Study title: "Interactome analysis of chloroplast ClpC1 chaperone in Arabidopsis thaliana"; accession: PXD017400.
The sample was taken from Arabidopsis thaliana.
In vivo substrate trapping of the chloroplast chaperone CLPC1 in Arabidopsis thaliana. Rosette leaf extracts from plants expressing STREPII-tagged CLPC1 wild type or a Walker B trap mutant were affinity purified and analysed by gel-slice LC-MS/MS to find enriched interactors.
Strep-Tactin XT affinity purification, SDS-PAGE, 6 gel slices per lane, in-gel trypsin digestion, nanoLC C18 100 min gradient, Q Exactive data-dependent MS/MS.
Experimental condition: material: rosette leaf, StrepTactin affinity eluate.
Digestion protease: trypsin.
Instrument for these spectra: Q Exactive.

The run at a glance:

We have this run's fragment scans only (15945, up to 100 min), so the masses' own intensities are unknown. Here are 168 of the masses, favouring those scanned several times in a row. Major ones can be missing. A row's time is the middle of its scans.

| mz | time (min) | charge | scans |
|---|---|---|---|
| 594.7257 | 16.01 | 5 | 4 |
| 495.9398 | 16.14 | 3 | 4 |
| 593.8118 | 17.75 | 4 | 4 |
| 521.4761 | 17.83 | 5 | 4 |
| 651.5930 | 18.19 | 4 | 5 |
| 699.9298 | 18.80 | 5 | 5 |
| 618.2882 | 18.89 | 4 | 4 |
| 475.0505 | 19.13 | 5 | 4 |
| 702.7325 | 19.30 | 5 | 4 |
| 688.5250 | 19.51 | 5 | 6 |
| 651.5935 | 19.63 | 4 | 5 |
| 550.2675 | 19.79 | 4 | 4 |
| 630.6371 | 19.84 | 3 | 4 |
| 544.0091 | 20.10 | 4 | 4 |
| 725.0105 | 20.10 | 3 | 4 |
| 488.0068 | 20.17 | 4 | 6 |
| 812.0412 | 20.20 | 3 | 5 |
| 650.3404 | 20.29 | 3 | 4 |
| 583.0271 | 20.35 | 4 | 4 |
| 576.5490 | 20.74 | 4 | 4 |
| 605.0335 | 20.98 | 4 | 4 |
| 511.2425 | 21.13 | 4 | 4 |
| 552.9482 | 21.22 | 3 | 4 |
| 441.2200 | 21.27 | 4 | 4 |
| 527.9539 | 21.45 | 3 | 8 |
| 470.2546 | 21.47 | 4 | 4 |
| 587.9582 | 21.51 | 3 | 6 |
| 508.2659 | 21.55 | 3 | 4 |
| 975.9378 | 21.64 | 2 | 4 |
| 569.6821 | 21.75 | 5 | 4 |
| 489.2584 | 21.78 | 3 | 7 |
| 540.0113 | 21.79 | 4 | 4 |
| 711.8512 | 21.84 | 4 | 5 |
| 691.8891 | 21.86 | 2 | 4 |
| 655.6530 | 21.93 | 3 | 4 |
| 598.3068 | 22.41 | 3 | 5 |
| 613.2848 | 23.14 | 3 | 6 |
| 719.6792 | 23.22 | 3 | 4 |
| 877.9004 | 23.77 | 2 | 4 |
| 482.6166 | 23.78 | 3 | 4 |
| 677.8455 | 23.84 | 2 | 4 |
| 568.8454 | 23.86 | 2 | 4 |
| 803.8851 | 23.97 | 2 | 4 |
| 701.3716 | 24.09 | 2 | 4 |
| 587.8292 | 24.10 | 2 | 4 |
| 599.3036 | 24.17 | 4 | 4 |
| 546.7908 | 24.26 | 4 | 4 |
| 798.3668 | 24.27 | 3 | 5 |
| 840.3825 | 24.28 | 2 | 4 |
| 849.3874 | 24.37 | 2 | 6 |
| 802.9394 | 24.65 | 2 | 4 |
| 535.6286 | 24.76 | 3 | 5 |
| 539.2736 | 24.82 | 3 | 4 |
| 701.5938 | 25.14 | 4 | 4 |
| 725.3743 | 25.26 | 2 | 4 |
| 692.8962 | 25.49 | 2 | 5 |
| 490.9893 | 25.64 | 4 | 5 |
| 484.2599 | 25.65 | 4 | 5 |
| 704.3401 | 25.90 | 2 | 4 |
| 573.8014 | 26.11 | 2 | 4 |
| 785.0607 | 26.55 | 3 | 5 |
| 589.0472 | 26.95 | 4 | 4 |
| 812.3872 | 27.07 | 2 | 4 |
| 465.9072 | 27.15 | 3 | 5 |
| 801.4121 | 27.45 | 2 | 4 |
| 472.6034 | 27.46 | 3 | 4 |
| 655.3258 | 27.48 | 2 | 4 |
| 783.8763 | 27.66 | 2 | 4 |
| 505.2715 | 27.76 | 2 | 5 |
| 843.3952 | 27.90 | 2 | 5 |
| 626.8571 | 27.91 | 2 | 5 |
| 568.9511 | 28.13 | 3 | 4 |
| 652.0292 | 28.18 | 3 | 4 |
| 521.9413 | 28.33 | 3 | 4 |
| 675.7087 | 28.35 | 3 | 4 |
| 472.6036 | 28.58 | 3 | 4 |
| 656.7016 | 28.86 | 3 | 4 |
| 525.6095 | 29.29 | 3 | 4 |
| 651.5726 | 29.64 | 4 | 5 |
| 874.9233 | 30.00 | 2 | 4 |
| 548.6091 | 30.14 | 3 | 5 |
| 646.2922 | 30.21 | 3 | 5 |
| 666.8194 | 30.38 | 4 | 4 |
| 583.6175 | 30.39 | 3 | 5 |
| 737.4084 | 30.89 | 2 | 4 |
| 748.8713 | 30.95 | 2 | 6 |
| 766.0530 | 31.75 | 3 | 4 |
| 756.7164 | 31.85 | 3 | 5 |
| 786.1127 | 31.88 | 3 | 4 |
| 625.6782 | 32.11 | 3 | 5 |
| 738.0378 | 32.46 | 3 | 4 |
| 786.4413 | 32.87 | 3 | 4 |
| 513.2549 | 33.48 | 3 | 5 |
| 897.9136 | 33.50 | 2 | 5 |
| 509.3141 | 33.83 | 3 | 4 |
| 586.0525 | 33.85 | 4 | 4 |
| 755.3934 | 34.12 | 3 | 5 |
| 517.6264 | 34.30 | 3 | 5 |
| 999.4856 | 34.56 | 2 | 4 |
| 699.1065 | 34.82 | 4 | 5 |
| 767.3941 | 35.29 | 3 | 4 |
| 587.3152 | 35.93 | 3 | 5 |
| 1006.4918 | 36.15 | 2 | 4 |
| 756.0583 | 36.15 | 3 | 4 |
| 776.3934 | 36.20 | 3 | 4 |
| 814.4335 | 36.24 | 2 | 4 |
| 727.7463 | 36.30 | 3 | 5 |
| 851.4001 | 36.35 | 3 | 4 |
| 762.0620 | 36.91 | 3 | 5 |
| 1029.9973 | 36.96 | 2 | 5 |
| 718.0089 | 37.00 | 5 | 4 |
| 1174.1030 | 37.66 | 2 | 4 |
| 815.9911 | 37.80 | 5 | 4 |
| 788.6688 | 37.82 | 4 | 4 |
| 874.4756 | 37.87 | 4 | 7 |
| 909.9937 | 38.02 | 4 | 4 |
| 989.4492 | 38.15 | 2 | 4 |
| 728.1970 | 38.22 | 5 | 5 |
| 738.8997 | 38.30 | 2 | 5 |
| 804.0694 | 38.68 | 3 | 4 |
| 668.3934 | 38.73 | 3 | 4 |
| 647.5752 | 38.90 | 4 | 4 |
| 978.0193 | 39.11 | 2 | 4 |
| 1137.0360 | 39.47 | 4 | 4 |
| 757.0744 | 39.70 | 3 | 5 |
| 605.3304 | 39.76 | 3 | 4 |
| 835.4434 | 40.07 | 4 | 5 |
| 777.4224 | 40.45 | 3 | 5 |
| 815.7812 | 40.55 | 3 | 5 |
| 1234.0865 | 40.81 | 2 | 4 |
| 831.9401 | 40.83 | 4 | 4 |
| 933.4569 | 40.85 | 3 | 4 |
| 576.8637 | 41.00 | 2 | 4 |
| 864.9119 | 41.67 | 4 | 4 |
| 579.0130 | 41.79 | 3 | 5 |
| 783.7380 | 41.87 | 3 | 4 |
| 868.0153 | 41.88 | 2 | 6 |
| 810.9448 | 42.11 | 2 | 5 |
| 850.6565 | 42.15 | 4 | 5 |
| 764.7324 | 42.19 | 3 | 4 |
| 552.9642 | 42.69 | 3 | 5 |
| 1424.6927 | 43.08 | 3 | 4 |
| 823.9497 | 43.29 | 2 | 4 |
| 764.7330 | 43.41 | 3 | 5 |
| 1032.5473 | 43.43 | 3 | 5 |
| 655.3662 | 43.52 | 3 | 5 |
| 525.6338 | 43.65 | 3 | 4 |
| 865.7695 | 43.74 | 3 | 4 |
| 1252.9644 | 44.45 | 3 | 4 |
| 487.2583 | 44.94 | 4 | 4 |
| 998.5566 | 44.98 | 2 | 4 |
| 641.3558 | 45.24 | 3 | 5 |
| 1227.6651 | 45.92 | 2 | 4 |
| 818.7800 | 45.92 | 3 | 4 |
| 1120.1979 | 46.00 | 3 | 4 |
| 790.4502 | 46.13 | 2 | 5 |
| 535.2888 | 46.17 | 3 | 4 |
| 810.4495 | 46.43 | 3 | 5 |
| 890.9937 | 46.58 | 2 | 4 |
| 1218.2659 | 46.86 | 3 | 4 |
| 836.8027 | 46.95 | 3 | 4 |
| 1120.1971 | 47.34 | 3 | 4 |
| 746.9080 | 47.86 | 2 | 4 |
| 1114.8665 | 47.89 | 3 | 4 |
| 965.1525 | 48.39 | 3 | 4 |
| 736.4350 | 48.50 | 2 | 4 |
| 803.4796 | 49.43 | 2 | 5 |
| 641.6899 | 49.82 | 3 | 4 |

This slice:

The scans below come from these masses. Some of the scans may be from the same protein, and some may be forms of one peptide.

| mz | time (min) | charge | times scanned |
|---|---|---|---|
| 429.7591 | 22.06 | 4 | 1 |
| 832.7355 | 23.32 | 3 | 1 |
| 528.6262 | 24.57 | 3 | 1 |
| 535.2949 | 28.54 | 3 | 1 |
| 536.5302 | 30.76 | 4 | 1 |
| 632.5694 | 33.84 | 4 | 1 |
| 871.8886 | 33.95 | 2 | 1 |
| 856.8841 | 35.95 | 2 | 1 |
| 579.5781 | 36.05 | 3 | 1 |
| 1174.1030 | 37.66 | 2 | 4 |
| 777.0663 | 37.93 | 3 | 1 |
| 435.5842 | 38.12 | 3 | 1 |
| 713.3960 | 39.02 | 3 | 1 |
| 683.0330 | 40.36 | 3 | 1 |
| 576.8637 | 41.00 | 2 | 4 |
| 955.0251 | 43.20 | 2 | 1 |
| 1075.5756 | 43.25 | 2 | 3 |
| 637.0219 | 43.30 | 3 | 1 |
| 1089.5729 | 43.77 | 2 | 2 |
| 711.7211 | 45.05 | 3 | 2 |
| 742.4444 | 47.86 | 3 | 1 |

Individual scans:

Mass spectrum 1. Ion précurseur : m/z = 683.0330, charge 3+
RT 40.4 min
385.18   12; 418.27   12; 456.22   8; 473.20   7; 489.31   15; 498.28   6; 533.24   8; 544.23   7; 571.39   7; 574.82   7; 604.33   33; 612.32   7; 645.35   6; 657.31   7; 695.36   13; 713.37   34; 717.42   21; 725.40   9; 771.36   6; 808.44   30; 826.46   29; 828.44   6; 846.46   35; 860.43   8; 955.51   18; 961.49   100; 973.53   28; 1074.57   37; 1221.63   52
Peaks accounted for:
y4 418.27
y5 489.31
y6 604.33
b6-H2O 695.36
b6 713.37
y7 717.42
b7-H2O 808.44
b7 826.46
y8-H2O 828.44
y8 846.46
b8-H2O 955.51
y9 961.49
b8 973.53
y10 1074.57
y11 1221.63
Likeliest peptide: EK[Methyl]APC[Carbamidomethyl]IIFIDEIDAIGTK
Match confidence: possible, 50%
Other possibilities: E[Methyl]KAPC[Carbamidomethyl]IIFIDEIDAIGTK - possible, 40%

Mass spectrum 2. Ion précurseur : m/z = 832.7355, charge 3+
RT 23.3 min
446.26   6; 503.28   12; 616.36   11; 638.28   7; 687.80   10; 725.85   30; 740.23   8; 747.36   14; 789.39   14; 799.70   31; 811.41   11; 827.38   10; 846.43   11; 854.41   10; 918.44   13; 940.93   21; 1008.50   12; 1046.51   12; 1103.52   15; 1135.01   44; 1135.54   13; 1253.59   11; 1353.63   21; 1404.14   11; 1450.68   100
Peaks accounted for:
y4 446.26
y5 503.28
y6 616.36
y13^2+ 725.85
b7 789.39
precursor-CH4SO^3+ 811.41
y15^2+ 854.41
b8 918.44
b16^2+ 940.93
y9 1008.50
b9 1046.51
y20^2+ 1135.01
y12 1353.63
y13 1450.68
Likeliest peptide: VKAM[Oxidation]EVDEKPTEDYNDIGGLEK
Match confidence: probable, 90%
Other possibilities: none

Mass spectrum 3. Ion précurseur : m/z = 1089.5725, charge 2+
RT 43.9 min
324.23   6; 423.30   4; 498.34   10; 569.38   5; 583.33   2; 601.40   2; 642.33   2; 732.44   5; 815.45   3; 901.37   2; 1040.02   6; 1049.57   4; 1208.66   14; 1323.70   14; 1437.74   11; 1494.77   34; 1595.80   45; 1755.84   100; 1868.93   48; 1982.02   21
Peaks accounted for:
b4 423.30
y4 498.34
y5 569.38
b5 583.33
internal-PIIC[Carbamidomethyl]TG 642.33
y6 732.44
y18^2+ 1040.02
y10 1208.66
y11 1323.70
y12 1437.74
y13 1494.77
y14 1595.80
y15 1755.84
y16 1868.93
y17 1982.02
Likeliest peptide: VPIIC[Carbamidomethyl]TGNDFS[Formyl]TLYAPLIR
Match confidence: possible, 50%
Other possibilities: VPIIC[Carbamidomethyl]TGNDFST[Formyl]LYAPLIR - unlikely, 35%

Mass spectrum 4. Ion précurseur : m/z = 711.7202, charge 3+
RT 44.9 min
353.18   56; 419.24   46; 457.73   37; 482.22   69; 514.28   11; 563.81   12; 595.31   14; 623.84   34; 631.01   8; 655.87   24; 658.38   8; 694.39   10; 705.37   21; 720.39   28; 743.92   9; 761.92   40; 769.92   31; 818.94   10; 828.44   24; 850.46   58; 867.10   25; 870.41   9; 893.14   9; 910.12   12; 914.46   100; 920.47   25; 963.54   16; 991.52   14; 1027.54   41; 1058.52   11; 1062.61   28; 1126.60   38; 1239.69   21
Peaks accounted for:
b3 353.18
y7^2+ 457.73
b4 482.22
y8^2+ 514.28
y9^2+ 563.81
b5 595.31
y11^2+ 655.87
b6 694.39
y12^2+ 720.39
y13^2+ 769.92
y7-CH4SO 850.46
y7 914.46
y8-CH4SO 963.54
y8 1027.54
y9-CH4SO 1062.61
y9 1126.60
y10 1239.69
Likeliest peptide: [Gln->pyro-Glu]-QIQELVEAIVLPM[Oxidation]THKER
Match confidence: confident, 99%
Other possibilities: none

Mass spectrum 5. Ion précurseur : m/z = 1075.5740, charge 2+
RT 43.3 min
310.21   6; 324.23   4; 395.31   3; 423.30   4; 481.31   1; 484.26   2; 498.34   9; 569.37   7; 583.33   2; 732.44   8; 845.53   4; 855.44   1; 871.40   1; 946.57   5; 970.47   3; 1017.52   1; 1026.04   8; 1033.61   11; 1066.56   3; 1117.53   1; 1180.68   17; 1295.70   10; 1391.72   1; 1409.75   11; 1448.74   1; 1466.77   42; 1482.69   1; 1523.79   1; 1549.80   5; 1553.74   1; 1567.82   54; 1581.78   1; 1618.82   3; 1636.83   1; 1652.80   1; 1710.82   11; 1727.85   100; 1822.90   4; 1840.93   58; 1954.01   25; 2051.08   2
Peaks accounted for:
b4 423.30
y4-NH3 481.31
internal-PIIC[Carbamidomethyl] 484.26
y4 498.34
b5 583.33
y6 732.44
y7 845.53
b8 855.44
y8 946.57
b9 970.47
y18-NH3^2+ 1017.52
y18^2+ 1026.04
y9 1033.61
precursor-H2O^2+ 1066.56
b10 1117.53
y10 1180.68
y11 1295.70
y12 1409.75
y13 1466.77
y14-H2O 1549.80
y14 1567.82
b14 1581.78
b15 1652.80
y15-NH3 1710.82
y15 1727.85
y16 1840.93
y17 1954.01
y18 2051.08
Likeliest peptide: VPIIC[Carbamidomethyl]TGNDFSTLYAPLIR
Match confidence: confident, 99%
Other possibilities: none

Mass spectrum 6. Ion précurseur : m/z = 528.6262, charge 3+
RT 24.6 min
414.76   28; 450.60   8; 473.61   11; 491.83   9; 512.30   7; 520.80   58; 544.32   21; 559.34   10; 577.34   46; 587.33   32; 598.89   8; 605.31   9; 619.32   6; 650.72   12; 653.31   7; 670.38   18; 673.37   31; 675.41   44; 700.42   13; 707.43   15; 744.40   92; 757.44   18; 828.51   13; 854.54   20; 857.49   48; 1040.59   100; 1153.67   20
Peaks accounted for:
y7^2+ 414.76
y12^3+ 450.60
internal-NRLQ 512.30
y9^2+ 520.80
y10^2+ 577.34
y12^2+ 675.41
y7 828.51
y9 1040.59
y10 1153.67
Likeliest peptide: M[Oxidation]SPVLPDNRLQIGK
Match confidence: probable, 90%
Other possibilities: none

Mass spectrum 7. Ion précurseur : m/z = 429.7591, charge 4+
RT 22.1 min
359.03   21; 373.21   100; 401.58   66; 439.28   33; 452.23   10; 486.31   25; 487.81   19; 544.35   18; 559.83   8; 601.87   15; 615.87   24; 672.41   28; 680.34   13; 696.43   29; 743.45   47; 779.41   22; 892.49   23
Peaks accounted for:
y3 373.21
internal-K[Carbamidomethyl]EH 452.23
b10^2+ 615.87
b11^2+ 672.41
b5 680.34
y6 696.43
b6 779.41
b7 892.49
Likeliest peptide: DLK[Carbamidomethyl]EHVIKPIIPEK
Match confidence: unlikely, 15%
Other possibilities: [Carbamidomethyl]-DLKEHVIKPIIPEK - unlikely, 10%; DLKE[Carbamidomethyl]HVIKPIIPEK - unlikely, 5%

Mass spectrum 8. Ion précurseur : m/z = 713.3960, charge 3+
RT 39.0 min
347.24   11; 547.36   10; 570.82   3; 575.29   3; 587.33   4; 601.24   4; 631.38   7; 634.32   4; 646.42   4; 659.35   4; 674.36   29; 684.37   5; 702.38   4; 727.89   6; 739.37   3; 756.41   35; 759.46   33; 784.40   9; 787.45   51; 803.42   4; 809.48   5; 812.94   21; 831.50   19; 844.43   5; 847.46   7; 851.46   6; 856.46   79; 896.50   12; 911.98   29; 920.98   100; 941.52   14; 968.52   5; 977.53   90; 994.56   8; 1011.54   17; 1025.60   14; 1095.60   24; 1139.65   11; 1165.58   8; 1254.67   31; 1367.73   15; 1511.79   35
Peaks accounted for:
y5 547.36
y6 646.42
y12^2+ 684.37
y13^2+ 727.89
y14^2+ 756.41
y7 809.48
y15^2+ 812.94
y16-H2O^2+ 847.46
y16^2+ 856.46
y8 896.50
y17-H2O^2+ 911.98
y17^2+ 920.98
y18-H2O^2+ 968.52
y18^2+ 977.53
y9 1011.54
y10 1139.65
y11 1254.67
y12 1367.73
y14 1511.79
Likeliest peptide: ALIESIGSLDKDSYVSLLSK
Match confidence: confident, 99%
Other possibilities: none

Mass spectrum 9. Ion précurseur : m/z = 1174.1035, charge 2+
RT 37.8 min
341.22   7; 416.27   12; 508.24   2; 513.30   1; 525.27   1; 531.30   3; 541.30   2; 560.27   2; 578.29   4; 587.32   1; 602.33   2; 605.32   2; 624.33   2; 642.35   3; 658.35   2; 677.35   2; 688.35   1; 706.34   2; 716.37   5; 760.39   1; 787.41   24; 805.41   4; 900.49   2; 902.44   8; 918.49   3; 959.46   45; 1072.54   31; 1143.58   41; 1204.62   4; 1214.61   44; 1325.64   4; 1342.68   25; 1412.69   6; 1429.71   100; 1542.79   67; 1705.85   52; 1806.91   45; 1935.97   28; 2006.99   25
Peaks accounted for:
b3 341.22
y4 416.27
a5 513.30
y5 531.30
b5 541.30
y6 602.33
b6-H2O 624.33
b6 642.35
y15-H2O^2+ 706.34
y7 716.37
y8 787.41
b7 805.41
b8-H2O 900.49
y9 902.44
b8 918.49
y10 959.46
y11 1072.54
y12 1143.58
b11 1204.62
y13 1214.61
y14-NH3 1325.64
y14 1342.68
y15-NH3 1412.69
y15 1429.71
y16 1542.79
y17 1705.85
y18 1806.91
y19 1935.97
y20 2006.99
Likeliest peptide: VQLAETYLSQAALGDANADAIGR
Match confidence: confident, 99%
Other possibilities: none

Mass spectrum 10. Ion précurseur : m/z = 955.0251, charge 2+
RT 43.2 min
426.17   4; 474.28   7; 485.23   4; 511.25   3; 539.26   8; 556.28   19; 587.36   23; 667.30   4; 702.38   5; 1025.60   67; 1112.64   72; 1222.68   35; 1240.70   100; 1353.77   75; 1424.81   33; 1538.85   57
Peaks accounted for:
b5 485.23
b6 556.28
y5 587.36
y6 702.38
y9 1025.60
y10 1112.64
y11-H2O 1222.68
y11 1240.70
y12 1353.77
y13 1424.81
y14 1538.85
Likeliest peptide: DAALNAIQSPLLDIGIER
Match confidence: probable, 90%
Other possibilities: none

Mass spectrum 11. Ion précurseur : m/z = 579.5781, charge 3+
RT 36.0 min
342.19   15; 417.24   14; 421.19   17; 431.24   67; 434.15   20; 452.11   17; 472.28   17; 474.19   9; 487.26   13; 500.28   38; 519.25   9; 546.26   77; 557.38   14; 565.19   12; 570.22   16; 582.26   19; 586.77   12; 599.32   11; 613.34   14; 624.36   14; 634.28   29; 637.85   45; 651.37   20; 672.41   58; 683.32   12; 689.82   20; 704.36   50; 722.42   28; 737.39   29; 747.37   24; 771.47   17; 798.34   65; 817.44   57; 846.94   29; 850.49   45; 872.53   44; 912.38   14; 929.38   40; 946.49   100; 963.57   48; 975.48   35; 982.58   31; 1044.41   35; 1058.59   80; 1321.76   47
Peaks accounted for:
y5 431.24
b3 452.11
b4 565.19
y6 570.22
y11^2+ 586.77
y7 683.32
y8 798.34
y9 912.38
Likeliest peptide: MC[Carbamidomethyl]C[Carbamidomethyl]LFINDLDAGAGR with an aluminium ion in place of three protons (+23.958 Da) (unlocalised)
Match confidence: probable, 90%
Other possibilities: none

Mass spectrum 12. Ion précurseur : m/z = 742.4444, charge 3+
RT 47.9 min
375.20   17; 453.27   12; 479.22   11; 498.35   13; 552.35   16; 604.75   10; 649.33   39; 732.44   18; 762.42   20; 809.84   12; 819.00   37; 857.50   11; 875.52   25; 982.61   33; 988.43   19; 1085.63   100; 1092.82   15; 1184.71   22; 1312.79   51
Peaks accounted for:
b3 375.20
y4 479.22
internal-PNIKV 552.35
y6 649.33
b13^2+ 732.44
y7 762.42
y15^2+ 819.00
y18^2+ 982.61
y10 1085.63
y11 1184.71
y12 1312.79
Likeliest peptide: NFLTLPNIKVPLILGIW[Dioxidation]GGK
Match confidence: possible, 40%
Other possibilities: none

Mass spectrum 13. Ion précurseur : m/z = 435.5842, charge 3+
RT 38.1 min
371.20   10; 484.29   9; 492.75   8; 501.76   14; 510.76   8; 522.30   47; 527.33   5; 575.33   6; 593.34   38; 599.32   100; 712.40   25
Peaks accounted for:
b3 371.20
b4 484.29
y4 522.30
y5-H2O 575.33
y5 593.34
b5 599.32
b6 712.40
Likeliest peptide: RDVLDIASIFR
Match confidence: confident, 99%
Other possibilities: none

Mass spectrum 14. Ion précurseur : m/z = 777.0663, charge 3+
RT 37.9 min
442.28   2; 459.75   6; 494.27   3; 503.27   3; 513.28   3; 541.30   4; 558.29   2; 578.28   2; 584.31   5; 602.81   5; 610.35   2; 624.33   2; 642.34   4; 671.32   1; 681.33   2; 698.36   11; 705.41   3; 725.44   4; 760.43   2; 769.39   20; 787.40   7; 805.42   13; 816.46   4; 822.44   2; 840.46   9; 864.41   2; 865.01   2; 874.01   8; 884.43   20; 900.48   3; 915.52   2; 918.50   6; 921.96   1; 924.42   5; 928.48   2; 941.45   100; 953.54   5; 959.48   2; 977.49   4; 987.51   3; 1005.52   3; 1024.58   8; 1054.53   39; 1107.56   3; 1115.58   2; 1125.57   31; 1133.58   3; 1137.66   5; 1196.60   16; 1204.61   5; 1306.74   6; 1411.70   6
Against scan 9, the neutral mass is about 18.02 Da lighter. Shared peaks include scan 9's b5, b6, b7, b8 and b11. Shifted by that mass: that scan's y5 to 513.28, y6 to 584.31, y7 to 698.36, y8 to 769.39, y9 to 884.43.
Peaks accounted for:
y5 513.28
b5 541.30
y6 584.31
b6-H2O 624.33
b6 642.34
y7-NH3 681.33
y7 698.36
y8 769.39
b7-H2O 787.40
b7 805.42
y9 884.43
b8-H2O 900.48
b8 918.50
y10-NH3 924.42
y10 941.45
y19^2+ 959.48
b9-H2O 987.51
b9 1005.52
y11 1054.53
y12-H2O 1107.56
y22^2+ 1115.58
y12 1125.57
b10 1133.58
y13 1196.60
b11 1204.61
y15 1411.70
Likeliest peptide: VQLAETYLSQAALGDANAD[Dehydrated]AIGR
Match confidence: likely, 80%
Other possibilities: none

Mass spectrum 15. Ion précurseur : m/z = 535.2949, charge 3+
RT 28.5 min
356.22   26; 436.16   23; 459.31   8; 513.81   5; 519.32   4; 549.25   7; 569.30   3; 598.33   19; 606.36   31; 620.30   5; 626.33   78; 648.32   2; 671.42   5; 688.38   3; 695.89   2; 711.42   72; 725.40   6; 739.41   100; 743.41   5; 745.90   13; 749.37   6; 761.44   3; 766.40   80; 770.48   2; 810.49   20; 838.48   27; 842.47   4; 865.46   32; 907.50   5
Peaks accounted for:
internal-C[Carbamidomethyl]FQ 436.16
internal-C[Carbamidomethyl]FQI 549.25
b5 569.30
a6 598.33
y5 606.36
b6 626.33
y12^2+ 688.38
a7 711.42
b7 739.41
y13^2+ 745.90
y6-NH3 749.37
y6 766.40
b8 838.48
y7 865.46
Likeliest peptide: IDRPSGIVC[Carbamidomethyl]FQIAK
Match confidence: confident, 99%
Other possibilities: none

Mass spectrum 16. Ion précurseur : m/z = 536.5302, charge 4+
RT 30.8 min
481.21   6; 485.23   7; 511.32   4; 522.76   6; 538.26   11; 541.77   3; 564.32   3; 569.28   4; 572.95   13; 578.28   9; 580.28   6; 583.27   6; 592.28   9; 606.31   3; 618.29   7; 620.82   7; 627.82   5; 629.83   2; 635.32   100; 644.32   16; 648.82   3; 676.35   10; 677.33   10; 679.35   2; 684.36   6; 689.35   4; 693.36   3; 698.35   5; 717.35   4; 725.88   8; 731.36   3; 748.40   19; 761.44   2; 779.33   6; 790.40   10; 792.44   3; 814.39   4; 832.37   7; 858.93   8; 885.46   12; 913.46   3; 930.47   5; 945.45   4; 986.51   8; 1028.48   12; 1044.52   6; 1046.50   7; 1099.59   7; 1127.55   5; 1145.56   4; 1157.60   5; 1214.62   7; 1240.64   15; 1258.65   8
Peaks accounted for:
b9^2+ 522.76
y4 538.26
b5 564.32
y14^3+ 572.95
y5-NH3 618.29
b11-H2O^2+ 620.82
b11^2+ 629.83
y5 635.32
y16^3+ 644.32
y11^2+ 676.35
y17^3+ 677.33
b12-H2O^2+ 689.35
b6 693.36
b12^2+ 698.35
y12^2+ 725.88
y6-NH3 731.36
y6 748.40
y13^2+ 790.40
b7 792.44
y14^2+ 858.93
y7 885.46
y8 986.51
b9 1044.52
y9 1099.59
b10 1157.60
y10 1214.62
b11-H2O 1240.64
b11 1258.65
Likeliest peptide: LVDVHEVHDLTHLPFSER
Match confidence: confident, 99%
Other possibilities: none

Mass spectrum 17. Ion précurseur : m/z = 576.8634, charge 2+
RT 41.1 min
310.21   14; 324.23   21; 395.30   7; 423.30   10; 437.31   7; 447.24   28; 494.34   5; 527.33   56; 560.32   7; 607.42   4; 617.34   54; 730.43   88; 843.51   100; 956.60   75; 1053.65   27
Peaks accounted for:
b3 310.21
a4 395.30
b4 423.30
internal-PLIL 437.31
y4 447.24
y10^2+ 527.33
y5 560.32
internal-PLILGI 607.42
y6 617.34
y7 730.43
y8 843.51
y9 956.60
y10 1053.65
Likeliest peptide: VPLILGIWGGK
Match confidence: confident, 99%
Other possibilities: none

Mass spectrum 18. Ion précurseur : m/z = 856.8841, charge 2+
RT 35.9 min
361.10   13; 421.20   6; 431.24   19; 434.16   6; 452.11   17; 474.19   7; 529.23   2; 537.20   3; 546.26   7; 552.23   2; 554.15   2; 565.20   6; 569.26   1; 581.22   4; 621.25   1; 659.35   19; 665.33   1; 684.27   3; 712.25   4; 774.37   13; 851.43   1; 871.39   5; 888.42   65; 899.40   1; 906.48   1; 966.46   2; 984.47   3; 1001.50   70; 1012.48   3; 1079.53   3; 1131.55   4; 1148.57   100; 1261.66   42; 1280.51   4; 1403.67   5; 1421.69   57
Compared with scan 11, this peptide measures about 23.96 Da lighter. The peaks in common include scan 11's b3, b4 and y5. Shifted by that mass: scan 11's y6 to 546.26, y7 to 659.35, y8 to 774.37, y9 to 888.42.
Peaks accounted for:
y5 431.24
b3 452.11
y6-NH3 529.23
a4 537.20
y6 546.26
b4 565.20
internal-C[Carbamidomethyl]C[Carbamidomethyl]LF 581.22
y7 659.35
y8 774.37
y9-NH3 871.39
y9 888.42
y10-NH3 984.47
y10 1001.50
y11-NH3 1131.55
y11 1148.57
y12 1261.66
y13-H2O 1403.67
y13 1421.69
Likeliest peptide: MC[Carbamidomethyl]C[Carbamidomethyl]LFINDLDAGAGR
Match confidence: confident, 99%
Other possibilities: none

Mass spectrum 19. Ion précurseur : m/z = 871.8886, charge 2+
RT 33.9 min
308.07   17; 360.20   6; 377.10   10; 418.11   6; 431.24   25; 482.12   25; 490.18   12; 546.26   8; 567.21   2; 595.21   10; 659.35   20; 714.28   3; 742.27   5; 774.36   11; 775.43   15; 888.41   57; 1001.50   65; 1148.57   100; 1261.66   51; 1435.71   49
Against scan 18, this peptide measures about 30.01 Da heavier. The peaks in common include that scan's y5, y6, y7, y9, y10, y11 and y12. Shifted by that mass: that scan's b3 to 482.12, b4 to 595.21.
Peaks accounted for:
b2 308.07
y4 360.20
y5 431.24
b3 482.12
y6 546.26
a4 567.21
b4 595.21
y7 659.35
a5 714.28
b5 742.27
y9 888.41
y10 1001.50
y11 1148.57
y12 1261.66
y13 1435.71
Likeliest peptide: M[Oxidation]C[Carbamidomethyl]C[Propionamide]LFINDLDAGAGR
Match confidence: probable, 90%
Other possibilities: none

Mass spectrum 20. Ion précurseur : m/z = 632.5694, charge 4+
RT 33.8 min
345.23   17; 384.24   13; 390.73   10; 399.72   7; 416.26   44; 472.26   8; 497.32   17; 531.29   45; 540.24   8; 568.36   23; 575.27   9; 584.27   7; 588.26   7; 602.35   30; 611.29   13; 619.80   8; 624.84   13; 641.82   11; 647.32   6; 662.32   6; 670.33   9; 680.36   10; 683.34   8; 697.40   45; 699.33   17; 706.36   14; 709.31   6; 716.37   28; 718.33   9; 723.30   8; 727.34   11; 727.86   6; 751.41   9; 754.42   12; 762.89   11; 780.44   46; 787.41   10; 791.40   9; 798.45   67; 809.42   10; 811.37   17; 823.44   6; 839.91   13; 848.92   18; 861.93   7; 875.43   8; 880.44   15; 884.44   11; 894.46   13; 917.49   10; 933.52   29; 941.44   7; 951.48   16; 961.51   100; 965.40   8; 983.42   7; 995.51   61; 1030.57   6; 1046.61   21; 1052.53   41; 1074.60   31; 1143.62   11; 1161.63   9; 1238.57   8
Peaks accounted for:
b3 384.24
b7-H2O^2+ 390.73
b7^2+ 399.72
y4 416.26
b8-H2O^2+ 472.26
b4 497.32
y11-NH3^2+ 540.24
b5 568.36
y12-H2O^2+ 575.27
y12^2+ 584.27
y13-NH3^2+ 611.29
y13^2+ 619.80
b6-NH3 680.36
b6 697.40
b13^2+ 716.37
y15-H2O^2+ 718.33
y7-NH3 723.30
y15^2+ 727.34
b7-H2O 780.44
b7 798.45
y8 811.37
b17^2+ 894.46
a8 933.52
b18^2+ 951.48
b8 961.51
y10-H2O 965.40
y10 983.42
a9 1046.61
b9 1074.60
b10-H2O 1143.62
b10 1161.63
y13 1238.57
Likeliest peptide: RVQLAETYLSQAALGDANADAIGR with an aluminium ion in place of three protons (+23.958 Da) (unlocalised)
Match confidence: probable, 90%
Other possibilities: none

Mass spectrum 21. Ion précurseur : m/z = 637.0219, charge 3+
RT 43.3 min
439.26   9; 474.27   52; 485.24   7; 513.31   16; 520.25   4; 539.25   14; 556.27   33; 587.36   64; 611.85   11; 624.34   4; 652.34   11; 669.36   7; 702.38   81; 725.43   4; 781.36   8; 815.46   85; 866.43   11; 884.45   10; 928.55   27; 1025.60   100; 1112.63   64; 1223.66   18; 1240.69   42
The same neutral mass as scan 10, at another charge and at about the same time. Shared peaks include that scan's b5, b6, y5, y6, y9, y10 and y11.
Peaks accounted for:
y4 474.27
b5 485.24
y9^2+ 513.31
b6-NH3 539.25
b6 556.27
y5 587.36
y11-H2O^2+ 611.85
b7-NH3 652.34
b7 669.36
y6 702.38
y7 815.46
b9-H2O 866.43
b9 884.45
y8 928.55
y9 1025.60
y10 1112.63
y11-NH3 1223.66
y11 1240.69
Likeliest peptide: DAALNAIQSPLLDIGIER
Match confidence: confident, 99%
Other possibilities: none

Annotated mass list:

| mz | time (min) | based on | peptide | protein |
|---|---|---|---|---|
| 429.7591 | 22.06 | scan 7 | DLK[Carbamidomethyl]EHVIKPIIPEK (only a guess) | SAM2, if the peptide is right |
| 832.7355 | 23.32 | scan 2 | VKAM[Oxidation]EVDEKPTEDYNDIGGLEK | RPT5A (or a close relative) |
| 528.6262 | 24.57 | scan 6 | M[Oxidation]SPVLPDNRLQIGK | FTSZ2-1 |
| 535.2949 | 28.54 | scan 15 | IDRPSGIVC[Carbamidomethyl]FQIAK | RPN5A |
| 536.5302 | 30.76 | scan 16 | LVDVHEVHDLTHLPFSER | AHASS1 |
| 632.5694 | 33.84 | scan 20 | RVQLAETYLSQAALGDANADAIGR with an aluminium ion in place of three protons (+23.958 Da) (unlocalised) | RCA |
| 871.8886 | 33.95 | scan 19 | M[Oxidation]C[Carbamidomethyl]C[Propionamide]LFINDLDAGAGR | RCA |
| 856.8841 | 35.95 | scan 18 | MC[Carbamidomethyl]C[Carbamidomethyl]LFINDLDAGAGR | RCA |
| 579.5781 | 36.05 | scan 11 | MC[Carbamidomethyl]C[Carbamidomethyl]LFINDLDAGAGR with an aluminium ion in place of three protons (+23.958 Da); the site is not settled | RCA |
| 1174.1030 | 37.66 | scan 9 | VQLAETYLSQAALGDANADAIGR | RCA |
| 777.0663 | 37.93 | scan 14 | VQLAETYLSQAALGDANAD[Dehydrated]AIGR (uncertain) | RCA, if the peptide is right |
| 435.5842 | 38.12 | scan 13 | RDVLDIASIFR | AHASS1 |
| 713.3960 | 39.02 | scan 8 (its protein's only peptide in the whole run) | ALIESIGSLDKDSYVSLLSK | At4g17830 (rests on one peptide) |
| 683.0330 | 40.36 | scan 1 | EK[Methyl]APC[Carbamidomethyl]IIFIDEIDAIGTK (site uncertain) | RPT5A |
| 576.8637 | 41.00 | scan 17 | VPLILGIWGGK | RCA |
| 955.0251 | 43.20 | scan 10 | DAALNAIQSPLLDIGIER | FTSZ2-1 (or a close relative) |
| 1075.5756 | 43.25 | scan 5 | VPIIC[Carbamidomethyl]TGNDFSTLYAPLIR | RCA |
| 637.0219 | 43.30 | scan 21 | DAALNAIQSPLLDIGIER | FTSZ2-1 (or a close relative) |
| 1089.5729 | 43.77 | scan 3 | VPIIC[Carbamidomethyl]TGNDFS[Formyl]TLYAPLIR (site uncertain) | RCA |
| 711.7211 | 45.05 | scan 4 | [Gln->pyro-Glu]-QIQELVEAIVLPM[Oxidation]THKER | RPT5A |
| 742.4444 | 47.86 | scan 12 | NFLTLPNIKVPLILGIW[Dioxidation]GGK (only a guess) | RCA, if the peptide is right |

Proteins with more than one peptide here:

- Scans 1, 2 and 4: 3 peptides of 26S proteasome regulatory subunit 6A homolog A (RPT5A, Q9SEI2). These scans cover residues 157-196 and 262-279 of its 424 residues. 1 of the peptides could also come from a close relative.
- Scans 3, 5, 9, 11, 17, 18, 19 and 20: 5 peptides of Ribulose bisphosphate carboxylase/oxygenase activase, chloroplastic (RCA, P10896). These scans cover residues 157-167, 222-236, 278-296 and 409-432 of its 474 residues. Scans 12 and 14 may belong here too.
- Scans 6, 10 and 21: 2 peptides of Cell division protein FtsZ homolog 2-1, chloroplastic (FTSZ2-1, O82533). These scans cover residues 159-172 and 348-365 of its 478 residues. 1 of the peptides could also come from a close relative.
- Scans 13 and 16: 2 peptides of Acetolactate synthase small subunit 1, chloroplastic (AHASS1, Q93YZ7). These scans cover residues 384-401 and 416-426 of its 491 residues.